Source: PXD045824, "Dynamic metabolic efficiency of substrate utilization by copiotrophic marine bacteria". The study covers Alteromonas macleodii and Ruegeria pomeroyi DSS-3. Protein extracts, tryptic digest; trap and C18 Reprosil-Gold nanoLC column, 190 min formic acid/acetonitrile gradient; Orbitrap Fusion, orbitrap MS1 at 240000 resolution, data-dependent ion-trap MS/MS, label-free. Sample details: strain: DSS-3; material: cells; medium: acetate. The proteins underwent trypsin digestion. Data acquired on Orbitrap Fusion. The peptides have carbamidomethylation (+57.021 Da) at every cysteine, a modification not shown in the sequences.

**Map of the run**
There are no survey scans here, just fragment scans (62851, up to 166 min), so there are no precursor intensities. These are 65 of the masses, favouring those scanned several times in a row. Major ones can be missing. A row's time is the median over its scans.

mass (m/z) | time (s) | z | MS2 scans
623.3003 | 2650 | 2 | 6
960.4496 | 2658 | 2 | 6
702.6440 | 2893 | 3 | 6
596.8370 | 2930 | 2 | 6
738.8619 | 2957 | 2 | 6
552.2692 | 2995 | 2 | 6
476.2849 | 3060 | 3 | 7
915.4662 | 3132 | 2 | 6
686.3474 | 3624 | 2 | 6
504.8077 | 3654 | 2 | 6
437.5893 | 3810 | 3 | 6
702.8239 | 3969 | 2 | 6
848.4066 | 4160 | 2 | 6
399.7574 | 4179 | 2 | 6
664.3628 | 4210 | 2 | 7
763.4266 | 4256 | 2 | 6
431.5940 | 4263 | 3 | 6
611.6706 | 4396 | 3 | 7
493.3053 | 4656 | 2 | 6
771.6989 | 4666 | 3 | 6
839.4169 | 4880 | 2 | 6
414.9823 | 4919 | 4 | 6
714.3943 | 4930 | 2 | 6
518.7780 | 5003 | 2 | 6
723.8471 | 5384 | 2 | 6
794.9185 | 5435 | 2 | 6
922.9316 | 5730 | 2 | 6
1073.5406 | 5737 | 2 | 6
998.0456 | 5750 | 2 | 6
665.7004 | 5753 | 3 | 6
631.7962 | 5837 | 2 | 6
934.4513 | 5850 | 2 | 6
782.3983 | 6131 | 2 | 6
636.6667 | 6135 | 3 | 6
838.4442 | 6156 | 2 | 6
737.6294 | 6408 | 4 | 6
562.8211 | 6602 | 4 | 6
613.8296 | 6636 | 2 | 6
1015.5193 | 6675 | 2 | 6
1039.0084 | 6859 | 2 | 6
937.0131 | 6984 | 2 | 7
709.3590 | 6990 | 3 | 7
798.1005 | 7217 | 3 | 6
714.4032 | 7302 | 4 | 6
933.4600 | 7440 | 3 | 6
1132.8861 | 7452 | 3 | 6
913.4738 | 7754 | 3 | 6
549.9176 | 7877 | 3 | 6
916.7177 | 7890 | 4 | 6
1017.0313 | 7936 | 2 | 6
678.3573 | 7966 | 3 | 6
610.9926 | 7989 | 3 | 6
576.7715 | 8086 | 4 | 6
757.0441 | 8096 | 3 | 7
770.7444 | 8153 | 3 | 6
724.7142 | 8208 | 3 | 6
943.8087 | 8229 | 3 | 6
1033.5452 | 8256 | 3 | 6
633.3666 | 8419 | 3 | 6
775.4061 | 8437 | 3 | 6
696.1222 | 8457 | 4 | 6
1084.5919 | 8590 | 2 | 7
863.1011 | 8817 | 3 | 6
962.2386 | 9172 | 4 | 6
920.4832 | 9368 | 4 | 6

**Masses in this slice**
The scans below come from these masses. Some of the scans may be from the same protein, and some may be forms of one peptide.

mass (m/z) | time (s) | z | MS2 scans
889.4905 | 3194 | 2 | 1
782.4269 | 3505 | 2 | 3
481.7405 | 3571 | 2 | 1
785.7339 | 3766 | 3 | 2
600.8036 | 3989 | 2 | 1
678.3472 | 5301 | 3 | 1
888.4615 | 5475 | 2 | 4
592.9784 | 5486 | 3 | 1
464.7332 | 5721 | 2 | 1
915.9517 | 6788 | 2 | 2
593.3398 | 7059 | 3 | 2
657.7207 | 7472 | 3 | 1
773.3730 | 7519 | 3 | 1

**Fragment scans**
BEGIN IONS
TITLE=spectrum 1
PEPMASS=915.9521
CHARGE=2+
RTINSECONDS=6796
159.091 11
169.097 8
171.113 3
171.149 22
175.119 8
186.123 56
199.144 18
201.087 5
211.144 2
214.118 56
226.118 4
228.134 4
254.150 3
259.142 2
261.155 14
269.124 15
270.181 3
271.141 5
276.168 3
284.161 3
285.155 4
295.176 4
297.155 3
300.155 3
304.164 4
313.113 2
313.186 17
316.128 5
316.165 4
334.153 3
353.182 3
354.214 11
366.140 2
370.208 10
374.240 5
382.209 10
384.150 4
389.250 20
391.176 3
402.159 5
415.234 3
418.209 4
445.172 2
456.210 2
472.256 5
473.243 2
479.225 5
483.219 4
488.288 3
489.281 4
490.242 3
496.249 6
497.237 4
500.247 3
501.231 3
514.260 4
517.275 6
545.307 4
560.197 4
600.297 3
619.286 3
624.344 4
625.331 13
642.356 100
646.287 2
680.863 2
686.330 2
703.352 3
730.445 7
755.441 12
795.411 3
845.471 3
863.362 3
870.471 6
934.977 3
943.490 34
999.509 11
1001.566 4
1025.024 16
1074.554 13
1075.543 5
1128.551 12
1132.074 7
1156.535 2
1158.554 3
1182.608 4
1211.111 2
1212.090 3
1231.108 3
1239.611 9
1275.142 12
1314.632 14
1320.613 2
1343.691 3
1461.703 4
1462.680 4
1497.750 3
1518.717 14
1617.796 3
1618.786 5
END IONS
Matches:
  NVVGFWEEDIPGNINK, almost certain
Protein: YHS domain protein (SPO0954, Q5LUU8)
What each peak is: imm. W 159.091, a2 186.123, internal IP 211.144, b2 214.118, internal NI 228.134, y2 261.155, internal PGN 269.124, internal GNI 285.155, b3-H2O 295.176, internal VGF 304.164, b3 313.186, internal WE 316.128, internal FW 334.153, b4-NH3 353.182, b4 370.208, y3 374.240, internal IPGN 382.209, internal GFW 391.176, internal WEE 445.172, a5 489.281, internal VGFW 490.242, internal PGNIN 496.249, b5-NH3 500.247, b5 517.275, y5 545.307, internal WEED 560.197, y6-NH3 625.331, y6 642.356, b6-NH3 686.330, b6 703.352, y7 755.441, y8 870.471, y9 999.509, y10 1128.551, y11 1314.632, y12 1461.703, y13 1518.717, y14 1617.796, y14 M+1 1618.786
Another precursor seems to contribute: VVAGGTDVYPAQGTAPFDRDILDLTR (3+, m/z 916.47): y1 175.119, b2 199.144, b3 270.181, y2 276.168, y3 389.250, b7 600.297, y6 730.445, y7 845.471, y8 1001.566

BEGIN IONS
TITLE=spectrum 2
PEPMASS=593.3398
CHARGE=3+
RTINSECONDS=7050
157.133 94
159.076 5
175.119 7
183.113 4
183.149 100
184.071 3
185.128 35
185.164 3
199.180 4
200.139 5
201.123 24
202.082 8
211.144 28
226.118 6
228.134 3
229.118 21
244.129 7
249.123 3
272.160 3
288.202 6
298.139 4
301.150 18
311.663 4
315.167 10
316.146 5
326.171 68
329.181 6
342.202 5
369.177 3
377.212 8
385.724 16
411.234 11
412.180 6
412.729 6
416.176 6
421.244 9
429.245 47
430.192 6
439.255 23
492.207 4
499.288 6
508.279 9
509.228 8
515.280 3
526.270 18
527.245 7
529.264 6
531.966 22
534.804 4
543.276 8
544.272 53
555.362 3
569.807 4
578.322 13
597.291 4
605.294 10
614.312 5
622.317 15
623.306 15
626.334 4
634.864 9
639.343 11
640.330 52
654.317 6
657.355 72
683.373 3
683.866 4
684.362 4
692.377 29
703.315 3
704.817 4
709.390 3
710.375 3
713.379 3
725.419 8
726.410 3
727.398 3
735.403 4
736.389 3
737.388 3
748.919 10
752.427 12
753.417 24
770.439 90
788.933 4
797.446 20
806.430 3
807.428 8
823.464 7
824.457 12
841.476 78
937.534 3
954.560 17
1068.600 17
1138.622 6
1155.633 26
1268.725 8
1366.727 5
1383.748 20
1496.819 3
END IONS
Matches:
  IAPILQPGAQLDLSWR, about even
Protein: DNA repair protein RecO (recO, Q5LNK7), if the peptide is right
What each peak is: a2 157.133, y1 175.119, b2 185.128, y4-H2O 2+ 272.160, y14 3+ 531.966, y12-H2O 2+ 683.373, y12-NH3 2+ 683.866, y12-NH3 2+ M+1 684.362, y12 2+ 692.377, y13 2+ 748.919, y14-NH3 2+ 788.933, y14 2+ 797.446, y15-NH3 2+ 824.457, y12-NH3 1366.727, y12 1383.748, y13 1496.819

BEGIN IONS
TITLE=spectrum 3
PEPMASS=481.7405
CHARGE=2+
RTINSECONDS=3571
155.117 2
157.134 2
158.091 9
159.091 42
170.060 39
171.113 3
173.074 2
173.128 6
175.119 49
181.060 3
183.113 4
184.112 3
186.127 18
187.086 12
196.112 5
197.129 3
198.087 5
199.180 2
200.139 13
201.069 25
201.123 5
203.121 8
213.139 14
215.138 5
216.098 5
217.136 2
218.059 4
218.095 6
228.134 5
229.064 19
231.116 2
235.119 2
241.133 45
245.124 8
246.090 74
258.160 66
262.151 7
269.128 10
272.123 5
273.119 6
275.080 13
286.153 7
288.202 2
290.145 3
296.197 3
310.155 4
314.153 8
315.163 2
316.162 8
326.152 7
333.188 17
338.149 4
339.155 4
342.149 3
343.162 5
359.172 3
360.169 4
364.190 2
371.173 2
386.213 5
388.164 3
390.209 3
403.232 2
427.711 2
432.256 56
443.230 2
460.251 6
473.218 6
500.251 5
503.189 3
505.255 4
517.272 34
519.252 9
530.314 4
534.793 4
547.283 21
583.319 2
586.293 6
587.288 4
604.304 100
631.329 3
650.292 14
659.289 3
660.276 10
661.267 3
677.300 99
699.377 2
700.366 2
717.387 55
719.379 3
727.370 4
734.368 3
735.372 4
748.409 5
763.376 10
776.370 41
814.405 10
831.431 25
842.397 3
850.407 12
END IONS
Matches:
  MNIGDVASR, almost certain
Protein: Cu(I)-responsive transcriptional regulator (cueR, Q5LVA9)
What each peak is: y1-NH3 158.091, y1 175.119, a2 218.095, b2-NH3 229.064, y2-NH3 245.124, b2 246.090, y2 262.151, internal GDV 272.123, y3-NH3 316.162, y3 333.188, b3-NH3 342.149, internal GDVA 343.162, b3 359.172, y4 432.256, y5 547.283, y6-H2O 586.293, y6 604.304, y7-H2O 699.377, y7-NH3 700.366, y7 717.387, y8-NH3 814.405, y8 831.431
Another precursor seems to contribute: WVCGGLDR (2+, m/z 481.73): b2 286.153, y2 290.145, y3 403.232, y4 460.251, y5 517.272, y6 677.300, y7 776.370

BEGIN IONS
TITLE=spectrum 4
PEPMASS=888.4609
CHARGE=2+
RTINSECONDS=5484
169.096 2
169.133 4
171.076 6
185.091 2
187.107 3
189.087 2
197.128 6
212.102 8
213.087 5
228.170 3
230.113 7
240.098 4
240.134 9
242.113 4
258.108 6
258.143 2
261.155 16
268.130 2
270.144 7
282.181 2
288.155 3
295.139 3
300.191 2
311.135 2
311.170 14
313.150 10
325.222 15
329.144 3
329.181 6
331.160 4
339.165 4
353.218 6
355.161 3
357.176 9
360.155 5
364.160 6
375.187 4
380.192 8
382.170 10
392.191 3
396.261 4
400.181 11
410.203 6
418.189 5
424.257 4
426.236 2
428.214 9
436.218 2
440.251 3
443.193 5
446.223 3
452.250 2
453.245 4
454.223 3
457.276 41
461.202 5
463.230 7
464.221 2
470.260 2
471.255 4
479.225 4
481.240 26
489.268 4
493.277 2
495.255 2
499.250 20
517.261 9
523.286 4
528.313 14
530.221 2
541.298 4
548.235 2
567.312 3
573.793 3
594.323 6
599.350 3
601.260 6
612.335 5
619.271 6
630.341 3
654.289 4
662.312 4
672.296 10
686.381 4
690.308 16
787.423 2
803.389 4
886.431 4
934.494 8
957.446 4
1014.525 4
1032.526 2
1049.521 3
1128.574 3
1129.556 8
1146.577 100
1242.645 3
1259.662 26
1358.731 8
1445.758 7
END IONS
Matches:
  AASTSVIPDFTSAAPVKN, almost certain
Protein: YHS domain protein (SPO0954, Q5LUU8)
What each peak is: internal AP 169.096, internal PV-CO 169.133, internal ST-H2O 171.076, internal PD-CO 185.091, internal SV 187.107, internal ST 189.087, internal PV 197.128, b3-H2O 212.102, internal PD 213.087, internal VK 228.170, b3 230.113, internal AAP 240.134, y2 261.155, internal TSV-H2O 270.144, internal SVI-H2O 282.181, internal TSV 288.155, internal SVI 300.191, b4-H2O 313.150, internal PVK 325.222, b4 331.160, internal PDF 360.155, internal STSV 375.187, internal APVK 396.261, b5-H2O 400.181, b5 418.189, y4-NH3 440.251, y4 457.276, internal PDFT 461.202, a6 489.268, b6-H2O 499.250, b6 517.261, y5 528.313, internal PDFTS 548.235, y11 2+ 573.793, y6 599.350, b7-H2O 612.335, internal PDFTSA 619.271, b7 630.341, y7 686.381, y8 787.423, y9 934.494, y10 1049.521, y11-H2O 1128.574, y11-NH3 1129.556, y11 1146.577, y12-NH3 1242.645, y12 1259.662, y13 1358.731, y14 1445.758

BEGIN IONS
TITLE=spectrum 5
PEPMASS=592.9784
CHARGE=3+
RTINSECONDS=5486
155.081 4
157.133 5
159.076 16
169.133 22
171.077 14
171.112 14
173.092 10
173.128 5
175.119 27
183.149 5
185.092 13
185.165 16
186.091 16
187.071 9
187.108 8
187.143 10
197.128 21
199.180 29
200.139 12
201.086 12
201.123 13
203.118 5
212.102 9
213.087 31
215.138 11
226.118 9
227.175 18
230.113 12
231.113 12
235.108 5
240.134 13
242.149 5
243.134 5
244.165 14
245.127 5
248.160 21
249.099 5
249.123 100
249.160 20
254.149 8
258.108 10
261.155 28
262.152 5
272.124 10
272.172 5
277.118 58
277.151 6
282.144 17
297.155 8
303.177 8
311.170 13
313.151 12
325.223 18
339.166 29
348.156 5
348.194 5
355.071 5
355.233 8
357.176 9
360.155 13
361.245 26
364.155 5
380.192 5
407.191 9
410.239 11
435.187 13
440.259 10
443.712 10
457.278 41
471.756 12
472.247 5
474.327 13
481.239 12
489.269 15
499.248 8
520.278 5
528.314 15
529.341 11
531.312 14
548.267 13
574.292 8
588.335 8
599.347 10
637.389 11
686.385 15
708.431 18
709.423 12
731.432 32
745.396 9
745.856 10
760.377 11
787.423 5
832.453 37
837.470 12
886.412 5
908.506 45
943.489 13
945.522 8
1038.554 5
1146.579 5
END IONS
Matches:
  AASTSVIPDFTSAAPVKN picked at isotope +1, highly likely
Protein: YHS domain protein (SPO0954, Q5LUU8)
What each peak is: b3-H2O 212.102, b3 230.113, y2 261.155, b4-H2O 313.151, y4 457.278, b6-H2O 499.248, y5 528.314, y6 599.347, y7 686.385, y8 787.423, y11 1146.579

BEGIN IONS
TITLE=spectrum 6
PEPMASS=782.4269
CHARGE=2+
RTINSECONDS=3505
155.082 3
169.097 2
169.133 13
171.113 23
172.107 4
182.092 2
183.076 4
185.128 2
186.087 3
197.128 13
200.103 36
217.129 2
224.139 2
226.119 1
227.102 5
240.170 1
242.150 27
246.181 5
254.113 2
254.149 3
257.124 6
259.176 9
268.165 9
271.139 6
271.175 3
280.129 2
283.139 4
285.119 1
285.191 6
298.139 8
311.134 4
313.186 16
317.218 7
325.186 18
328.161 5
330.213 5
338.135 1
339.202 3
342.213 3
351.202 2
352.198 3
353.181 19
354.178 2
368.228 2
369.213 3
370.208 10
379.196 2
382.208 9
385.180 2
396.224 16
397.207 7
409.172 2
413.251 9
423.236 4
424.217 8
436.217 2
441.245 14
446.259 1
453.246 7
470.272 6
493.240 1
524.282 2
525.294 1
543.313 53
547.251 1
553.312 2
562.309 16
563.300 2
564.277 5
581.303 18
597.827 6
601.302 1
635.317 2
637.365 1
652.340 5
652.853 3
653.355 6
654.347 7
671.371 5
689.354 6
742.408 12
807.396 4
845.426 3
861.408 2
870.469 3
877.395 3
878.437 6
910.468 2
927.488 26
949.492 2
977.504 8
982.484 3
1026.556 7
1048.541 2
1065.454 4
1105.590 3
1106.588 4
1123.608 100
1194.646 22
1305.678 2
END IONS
Matches:
  GLAQAPVGQAQPEAVK, almost certain
Protein: YHS domain protein (SPO0954, Q5LUU8)
What each peak is: internal AP 169.097, internal PV-CO 169.133, b2 171.113, internal AQ-CO 172.107, internal LA 185.128, internal GQ 186.087, internal PV 197.128, internal AQ 200.103, b3-H2O 224.139, internal QP 226.119, internal PE 227.102, b3 242.150, y2 246.181, internal PVG 254.149, internal GQA 257.124, internal APV 268.165, internal AQA 271.139, internal PEA-H2O 280.129, internal PEA 298.139, internal LAQ 313.186, y3 317.218, internal APVG 325.186, internal QAQ 328.161, a4 342.213, b4-H2O 352.198, b4-NH3 353.181, b4 370.208, internal PVGQ 382.208, internal GQAQ 385.180, internal QAPV 396.224, internal PEAV 397.207, a5 413.251, b5-H2O 423.236, b5-NH3 424.217, b5 441.245, y4 446.259, internal PVGQA 453.246, y5 543.313, y11 2+ 562.309, internal PVGQAQ 581.303, y12 2+ 597.827, b7 637.365, y13-H2O 2+ 652.853, y6-H2O 653.355, y6-NH3 654.347, y6 671.371, y7 742.408, y8 870.469, y9-NH3 910.468, y9 927.488, y10 1026.556, y11-H2O 1105.590, y11-NH3 1106.588, y11 1123.608, y12 1194.646, y13-NH3 1305.678

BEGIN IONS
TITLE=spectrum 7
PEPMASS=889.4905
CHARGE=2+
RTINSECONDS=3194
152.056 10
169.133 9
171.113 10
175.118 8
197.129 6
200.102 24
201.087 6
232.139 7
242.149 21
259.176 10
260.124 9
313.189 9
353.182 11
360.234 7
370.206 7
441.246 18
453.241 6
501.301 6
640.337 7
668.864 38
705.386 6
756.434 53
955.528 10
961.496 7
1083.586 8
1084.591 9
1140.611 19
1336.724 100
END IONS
Matches:
  GLAQAPVGQAQPEAVKGR picked at isotope +1, almost certain
Protein: YHS domain protein (SPO0954, Q5LUU8)
What each peak is: internal PV-CO 169.133, b2 171.113, y1 175.118, internal PV 197.129, internal AQ 200.102, internal EA 201.087, y2 232.139, b3 242.149, internal LAQ 313.189, b4-NH3 353.182, y3 360.234, b4 370.206, b5 441.246, internal PVGQA 453.241, y13 2+ 668.864, y7 756.434, y9 955.528, y10 1083.586, y10 M+1 1084.591, y11 1140.611, y13 1336.724

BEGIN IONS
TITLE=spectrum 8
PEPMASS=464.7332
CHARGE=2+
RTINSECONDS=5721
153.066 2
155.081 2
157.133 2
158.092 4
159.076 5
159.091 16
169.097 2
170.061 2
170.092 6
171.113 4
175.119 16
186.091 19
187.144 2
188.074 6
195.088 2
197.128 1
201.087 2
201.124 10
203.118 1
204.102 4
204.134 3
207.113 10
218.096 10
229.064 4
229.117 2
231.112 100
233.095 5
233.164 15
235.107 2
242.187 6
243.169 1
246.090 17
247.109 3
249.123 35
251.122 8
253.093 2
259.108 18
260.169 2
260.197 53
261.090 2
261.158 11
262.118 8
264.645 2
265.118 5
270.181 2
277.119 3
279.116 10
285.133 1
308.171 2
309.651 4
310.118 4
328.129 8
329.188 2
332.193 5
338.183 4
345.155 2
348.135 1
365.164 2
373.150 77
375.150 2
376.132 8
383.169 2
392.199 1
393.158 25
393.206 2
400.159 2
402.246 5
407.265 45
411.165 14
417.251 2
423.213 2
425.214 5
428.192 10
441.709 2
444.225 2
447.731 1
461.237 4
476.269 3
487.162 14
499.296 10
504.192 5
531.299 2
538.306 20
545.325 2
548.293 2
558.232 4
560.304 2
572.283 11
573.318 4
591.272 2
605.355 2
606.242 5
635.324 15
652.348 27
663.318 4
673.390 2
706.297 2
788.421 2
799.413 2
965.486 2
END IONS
Matches:
  EFNMFLK, almost certain
Protein: Dienelactone hydrolase family protein (HW564_19440, A0A850LM02)
What each peak is: y2-H2O 242.187, y2-NH3 243.169, a2 249.123, b2-H2O 259.108, y2 260.197, b2 277.119, b3-H2O 373.150, internal MFL 392.199, internal FNM 393.158, y3 407.265, b4-H2O 504.192, y4 538.306, y5-NH3 635.324, y5 652.348, y6 799.413

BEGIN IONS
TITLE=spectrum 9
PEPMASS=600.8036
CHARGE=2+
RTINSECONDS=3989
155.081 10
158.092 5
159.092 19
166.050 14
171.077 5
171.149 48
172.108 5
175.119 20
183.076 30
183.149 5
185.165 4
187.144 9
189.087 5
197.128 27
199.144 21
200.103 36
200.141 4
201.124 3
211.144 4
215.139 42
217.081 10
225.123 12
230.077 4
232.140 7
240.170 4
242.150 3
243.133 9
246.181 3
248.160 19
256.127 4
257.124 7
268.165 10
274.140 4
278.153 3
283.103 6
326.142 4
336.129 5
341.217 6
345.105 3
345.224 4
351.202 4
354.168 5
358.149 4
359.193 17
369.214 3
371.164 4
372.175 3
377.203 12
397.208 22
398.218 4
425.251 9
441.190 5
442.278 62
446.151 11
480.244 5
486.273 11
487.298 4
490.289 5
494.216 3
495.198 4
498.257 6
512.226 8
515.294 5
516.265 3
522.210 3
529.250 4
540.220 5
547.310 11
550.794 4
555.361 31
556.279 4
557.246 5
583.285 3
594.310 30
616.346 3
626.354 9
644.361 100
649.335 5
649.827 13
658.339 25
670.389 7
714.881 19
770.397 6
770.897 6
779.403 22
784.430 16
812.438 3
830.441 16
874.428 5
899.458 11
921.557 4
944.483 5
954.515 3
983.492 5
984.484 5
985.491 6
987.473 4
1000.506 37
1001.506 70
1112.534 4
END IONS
Matches:
  AQGNWPGIETK, almost certain
Protein: YHS domain protein (SPO0954, Q5LUU8)
What each peak is: imm. W 159.092, a2 172.108, b2-NH3 183.076, b2 200.103, y2 248.160, b3 257.124, internal PGI 268.165, internal GNW 358.149, y3-H2O 359.193, b4 371.164, y3 377.203, internal PGIE 397.208, y4 490.289, internal PGIET 498.257, a5 529.250, b5-NH3 540.220, y5 547.310, y10-H2O 2+ 556.279, b5 557.246, y6-H2O 626.354, y6 644.361, y7 830.441, y8 944.483, y9-H2O 983.492, y9-NH3 984.484, y9-NH3 M+1 985.491, y9 1001.506, y10-NH3 1112.534

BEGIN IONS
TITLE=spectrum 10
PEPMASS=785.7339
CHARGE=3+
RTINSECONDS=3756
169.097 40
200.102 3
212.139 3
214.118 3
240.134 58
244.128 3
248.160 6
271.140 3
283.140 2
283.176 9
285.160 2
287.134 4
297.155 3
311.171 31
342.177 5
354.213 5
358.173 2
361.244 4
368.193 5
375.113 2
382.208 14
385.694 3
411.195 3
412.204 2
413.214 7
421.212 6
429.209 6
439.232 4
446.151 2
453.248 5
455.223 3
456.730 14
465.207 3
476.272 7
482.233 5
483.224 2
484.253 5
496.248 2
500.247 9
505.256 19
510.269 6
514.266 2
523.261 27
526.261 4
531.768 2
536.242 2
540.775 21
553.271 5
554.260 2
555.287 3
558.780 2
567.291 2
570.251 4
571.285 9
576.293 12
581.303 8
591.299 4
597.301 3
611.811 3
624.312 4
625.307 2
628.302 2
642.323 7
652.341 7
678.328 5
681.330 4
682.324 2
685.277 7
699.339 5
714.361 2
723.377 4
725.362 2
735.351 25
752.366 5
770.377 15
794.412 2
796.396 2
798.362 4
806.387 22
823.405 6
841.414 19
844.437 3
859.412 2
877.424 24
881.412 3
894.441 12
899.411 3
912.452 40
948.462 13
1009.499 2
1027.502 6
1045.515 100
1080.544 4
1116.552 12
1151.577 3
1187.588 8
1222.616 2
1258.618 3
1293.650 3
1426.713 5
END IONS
Matches: none found

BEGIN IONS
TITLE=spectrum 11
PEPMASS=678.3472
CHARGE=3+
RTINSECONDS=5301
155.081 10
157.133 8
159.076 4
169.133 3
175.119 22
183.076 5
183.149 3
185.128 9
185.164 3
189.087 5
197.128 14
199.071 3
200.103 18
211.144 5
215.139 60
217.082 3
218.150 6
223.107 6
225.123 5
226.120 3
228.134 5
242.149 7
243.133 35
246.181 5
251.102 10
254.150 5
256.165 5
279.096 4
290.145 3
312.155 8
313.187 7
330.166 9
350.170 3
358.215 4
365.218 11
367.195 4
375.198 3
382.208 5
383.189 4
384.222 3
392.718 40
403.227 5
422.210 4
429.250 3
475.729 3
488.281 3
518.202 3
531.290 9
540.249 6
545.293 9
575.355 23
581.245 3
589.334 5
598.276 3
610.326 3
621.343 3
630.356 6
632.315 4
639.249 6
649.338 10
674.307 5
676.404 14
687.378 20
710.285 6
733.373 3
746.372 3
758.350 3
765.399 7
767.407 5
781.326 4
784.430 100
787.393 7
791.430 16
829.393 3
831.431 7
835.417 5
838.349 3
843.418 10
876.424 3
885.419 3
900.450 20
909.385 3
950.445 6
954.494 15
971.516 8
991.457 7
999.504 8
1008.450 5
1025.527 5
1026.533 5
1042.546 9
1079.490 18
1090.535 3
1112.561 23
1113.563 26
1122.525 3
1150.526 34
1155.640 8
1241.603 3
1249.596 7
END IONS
Matches:
  AAVQAAHWDEAVPGVQLDR, almost certain
Protein: Acetyl-CoA acyltransferase/thiolase (SPOA0425, Q5LKF6)
What each peak is: y1 175.119, b3 242.149, internal VPG 254.150, y2 290.145, internal PGVQ 382.208, y7 2+ 392.718, y3 403.227, b9 2+ 475.729, y4 531.290, b10 2+ 540.249, a7 621.343, y5 630.356, b7-NH3 632.315, b7 649.338, y6 687.378, y7-NH3 767.407, y7 784.430, b8 835.417, b9 950.445, b10 1079.490, a11 1122.525, b11 1150.526, b12 1249.596
Another precursor seems to contribute: LESAYDTPLFAK (2+, m/z 677.85): y2 218.150, b2 243.133, b3 330.166, y3 365.218, y5 575.355, y6 676.404, y7 791.430, y8 954.494, y9 1025.527, y10 1112.561, y11 1241.603

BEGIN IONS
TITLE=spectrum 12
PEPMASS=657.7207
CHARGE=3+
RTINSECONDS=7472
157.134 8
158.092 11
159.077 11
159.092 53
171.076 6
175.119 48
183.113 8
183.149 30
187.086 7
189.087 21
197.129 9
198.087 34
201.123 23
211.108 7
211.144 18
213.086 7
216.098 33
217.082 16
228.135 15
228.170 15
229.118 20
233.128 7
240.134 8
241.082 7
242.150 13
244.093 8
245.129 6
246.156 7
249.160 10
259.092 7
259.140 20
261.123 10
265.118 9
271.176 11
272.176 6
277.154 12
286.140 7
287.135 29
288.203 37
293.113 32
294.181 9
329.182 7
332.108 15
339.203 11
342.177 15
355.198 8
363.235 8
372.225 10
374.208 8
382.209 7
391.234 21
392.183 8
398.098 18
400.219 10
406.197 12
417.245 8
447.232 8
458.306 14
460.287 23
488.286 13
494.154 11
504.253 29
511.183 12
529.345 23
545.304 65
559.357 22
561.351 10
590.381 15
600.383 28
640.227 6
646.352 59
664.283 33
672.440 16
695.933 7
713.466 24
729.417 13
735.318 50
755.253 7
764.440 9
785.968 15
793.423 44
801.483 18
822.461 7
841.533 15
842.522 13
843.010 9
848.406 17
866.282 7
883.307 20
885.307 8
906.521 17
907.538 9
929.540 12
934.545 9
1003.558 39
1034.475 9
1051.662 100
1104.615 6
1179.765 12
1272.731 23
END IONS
Matches:
  ASGALYEVKPIQLAAGLLR picked at isotope +1, almost certain
Protein: Acetyl-CoA acyltransferase/thiolase (SPOA0425, Q5LKF6)
What each peak is: y1-NH3 158.092, b2 159.077, y1 175.119, b3-H2O 198.087, b3 216.098, internal GAL 242.150, a4 259.140, y2-NH3 271.176, b4 287.135, y2 288.203, internal SGAL 329.182, internal PIQ 339.203, a5 372.225, b5-H2O 382.209, internal YEV 392.183, b5 400.219, internal LYE 406.197, y4 458.306, y5 529.345, y11 2+ 590.381, y6 600.383, y7 713.466, y14 2+ 785.968, y8 841.533, y10 1051.662, y11 1179.765

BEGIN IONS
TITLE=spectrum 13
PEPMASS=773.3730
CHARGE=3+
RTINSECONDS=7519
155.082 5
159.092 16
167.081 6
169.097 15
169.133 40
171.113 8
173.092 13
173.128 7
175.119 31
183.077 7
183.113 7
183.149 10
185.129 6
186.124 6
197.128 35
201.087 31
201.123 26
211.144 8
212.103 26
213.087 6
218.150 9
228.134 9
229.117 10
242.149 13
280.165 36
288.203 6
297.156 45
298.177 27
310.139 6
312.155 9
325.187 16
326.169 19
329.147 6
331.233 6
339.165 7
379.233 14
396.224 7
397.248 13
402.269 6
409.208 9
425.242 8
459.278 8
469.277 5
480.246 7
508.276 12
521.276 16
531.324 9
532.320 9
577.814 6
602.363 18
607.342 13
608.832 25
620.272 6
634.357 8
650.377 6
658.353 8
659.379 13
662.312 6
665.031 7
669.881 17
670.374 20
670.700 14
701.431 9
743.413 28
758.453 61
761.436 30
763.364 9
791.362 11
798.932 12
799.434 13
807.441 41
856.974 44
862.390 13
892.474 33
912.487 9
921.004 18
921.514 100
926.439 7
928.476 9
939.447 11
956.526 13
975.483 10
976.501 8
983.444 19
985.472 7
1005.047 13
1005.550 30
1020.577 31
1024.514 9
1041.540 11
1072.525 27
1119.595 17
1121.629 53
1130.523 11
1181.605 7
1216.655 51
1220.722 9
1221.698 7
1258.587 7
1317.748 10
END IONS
Matches:
  LGALNPSFAGMGAFGYDDMALAK picked at isotope +1, highly likely
Protein: Acetyl-CoA acyltransferase/thiolase (SPOA0425, Q5LKF6)
What each peak is: b2 171.113, y2-NH3 201.123, y2 218.150, b3 242.149, y3 331.233, y4 402.269, b5 469.277, y7 763.364, y8 926.439, b10 928.476, y9 983.444, y10 1130.523, y12 1258.587

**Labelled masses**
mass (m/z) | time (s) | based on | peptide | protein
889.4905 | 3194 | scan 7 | GLAQAPVGQAQPEAVKGR picked at isotope +1 | YHS domain protein (Q5LUU8)
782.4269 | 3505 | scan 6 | GLAQAPVGQAQPEAVK | YHS domain protein (Q5LUU8)
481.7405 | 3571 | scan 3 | MNIGDVASR | cueR
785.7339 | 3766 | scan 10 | unknown | -
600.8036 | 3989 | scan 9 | AQGNWPGIETK | YHS domain protein (Q5LUU8)
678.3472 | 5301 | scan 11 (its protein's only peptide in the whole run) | AAVQAAHWDEAVPGVQLDR | Acetyl-CoA acyltransferase/thiolase (Q5LKF6) (rests on one peptide)
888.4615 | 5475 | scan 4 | AASTSVIPDFTSAAPVKN | YHS domain protein (Q5LUU8)
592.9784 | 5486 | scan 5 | AASTSVIPDFTSAAPVKN picked at isotope +1 | YHS domain protein (Q5LUU8)
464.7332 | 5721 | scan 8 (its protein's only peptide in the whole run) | EFNMFLK | Dienelactone hydrolase family protein (A0A850LM02) (rests on one peptide)
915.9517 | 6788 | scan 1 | NVVGFWEEDIPGNINK | YHS domain protein (Q5LUU8)
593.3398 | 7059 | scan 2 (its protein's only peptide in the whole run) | IAPILQPGAQLDLSWR (uncertain) | recO, if the peptide is right (rests on one peptide)
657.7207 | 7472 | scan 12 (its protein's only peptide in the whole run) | ASGALYEVKPIQLAAGLLR picked at isotope +1 | Acetyl-CoA acyltransferase/thiolase (Q5LKF6) (rests on one peptide)
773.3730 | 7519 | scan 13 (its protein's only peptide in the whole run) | LGALNPSFAGMGAFGYDDMALAK picked at isotope +1 | Acetyl-CoA acyltransferase/thiolase (Q5LKF6) (rests on one peptide)

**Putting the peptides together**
- Scans 1, 4, 5, 6, 7 and 9: 5 peptides of YHS domain protein (SPO0954, Q5LUU8). These scans cover residues 44-61 and 130-174 of its 174 residues.
- Scans 11, 12 and 13: 3 peptides of Acetyl-CoA acyltransferase/thiolase (SPOA0425, Q5LKF6). These scans cover residues 20-38, 72-90 and 218-240 of its 402 residues.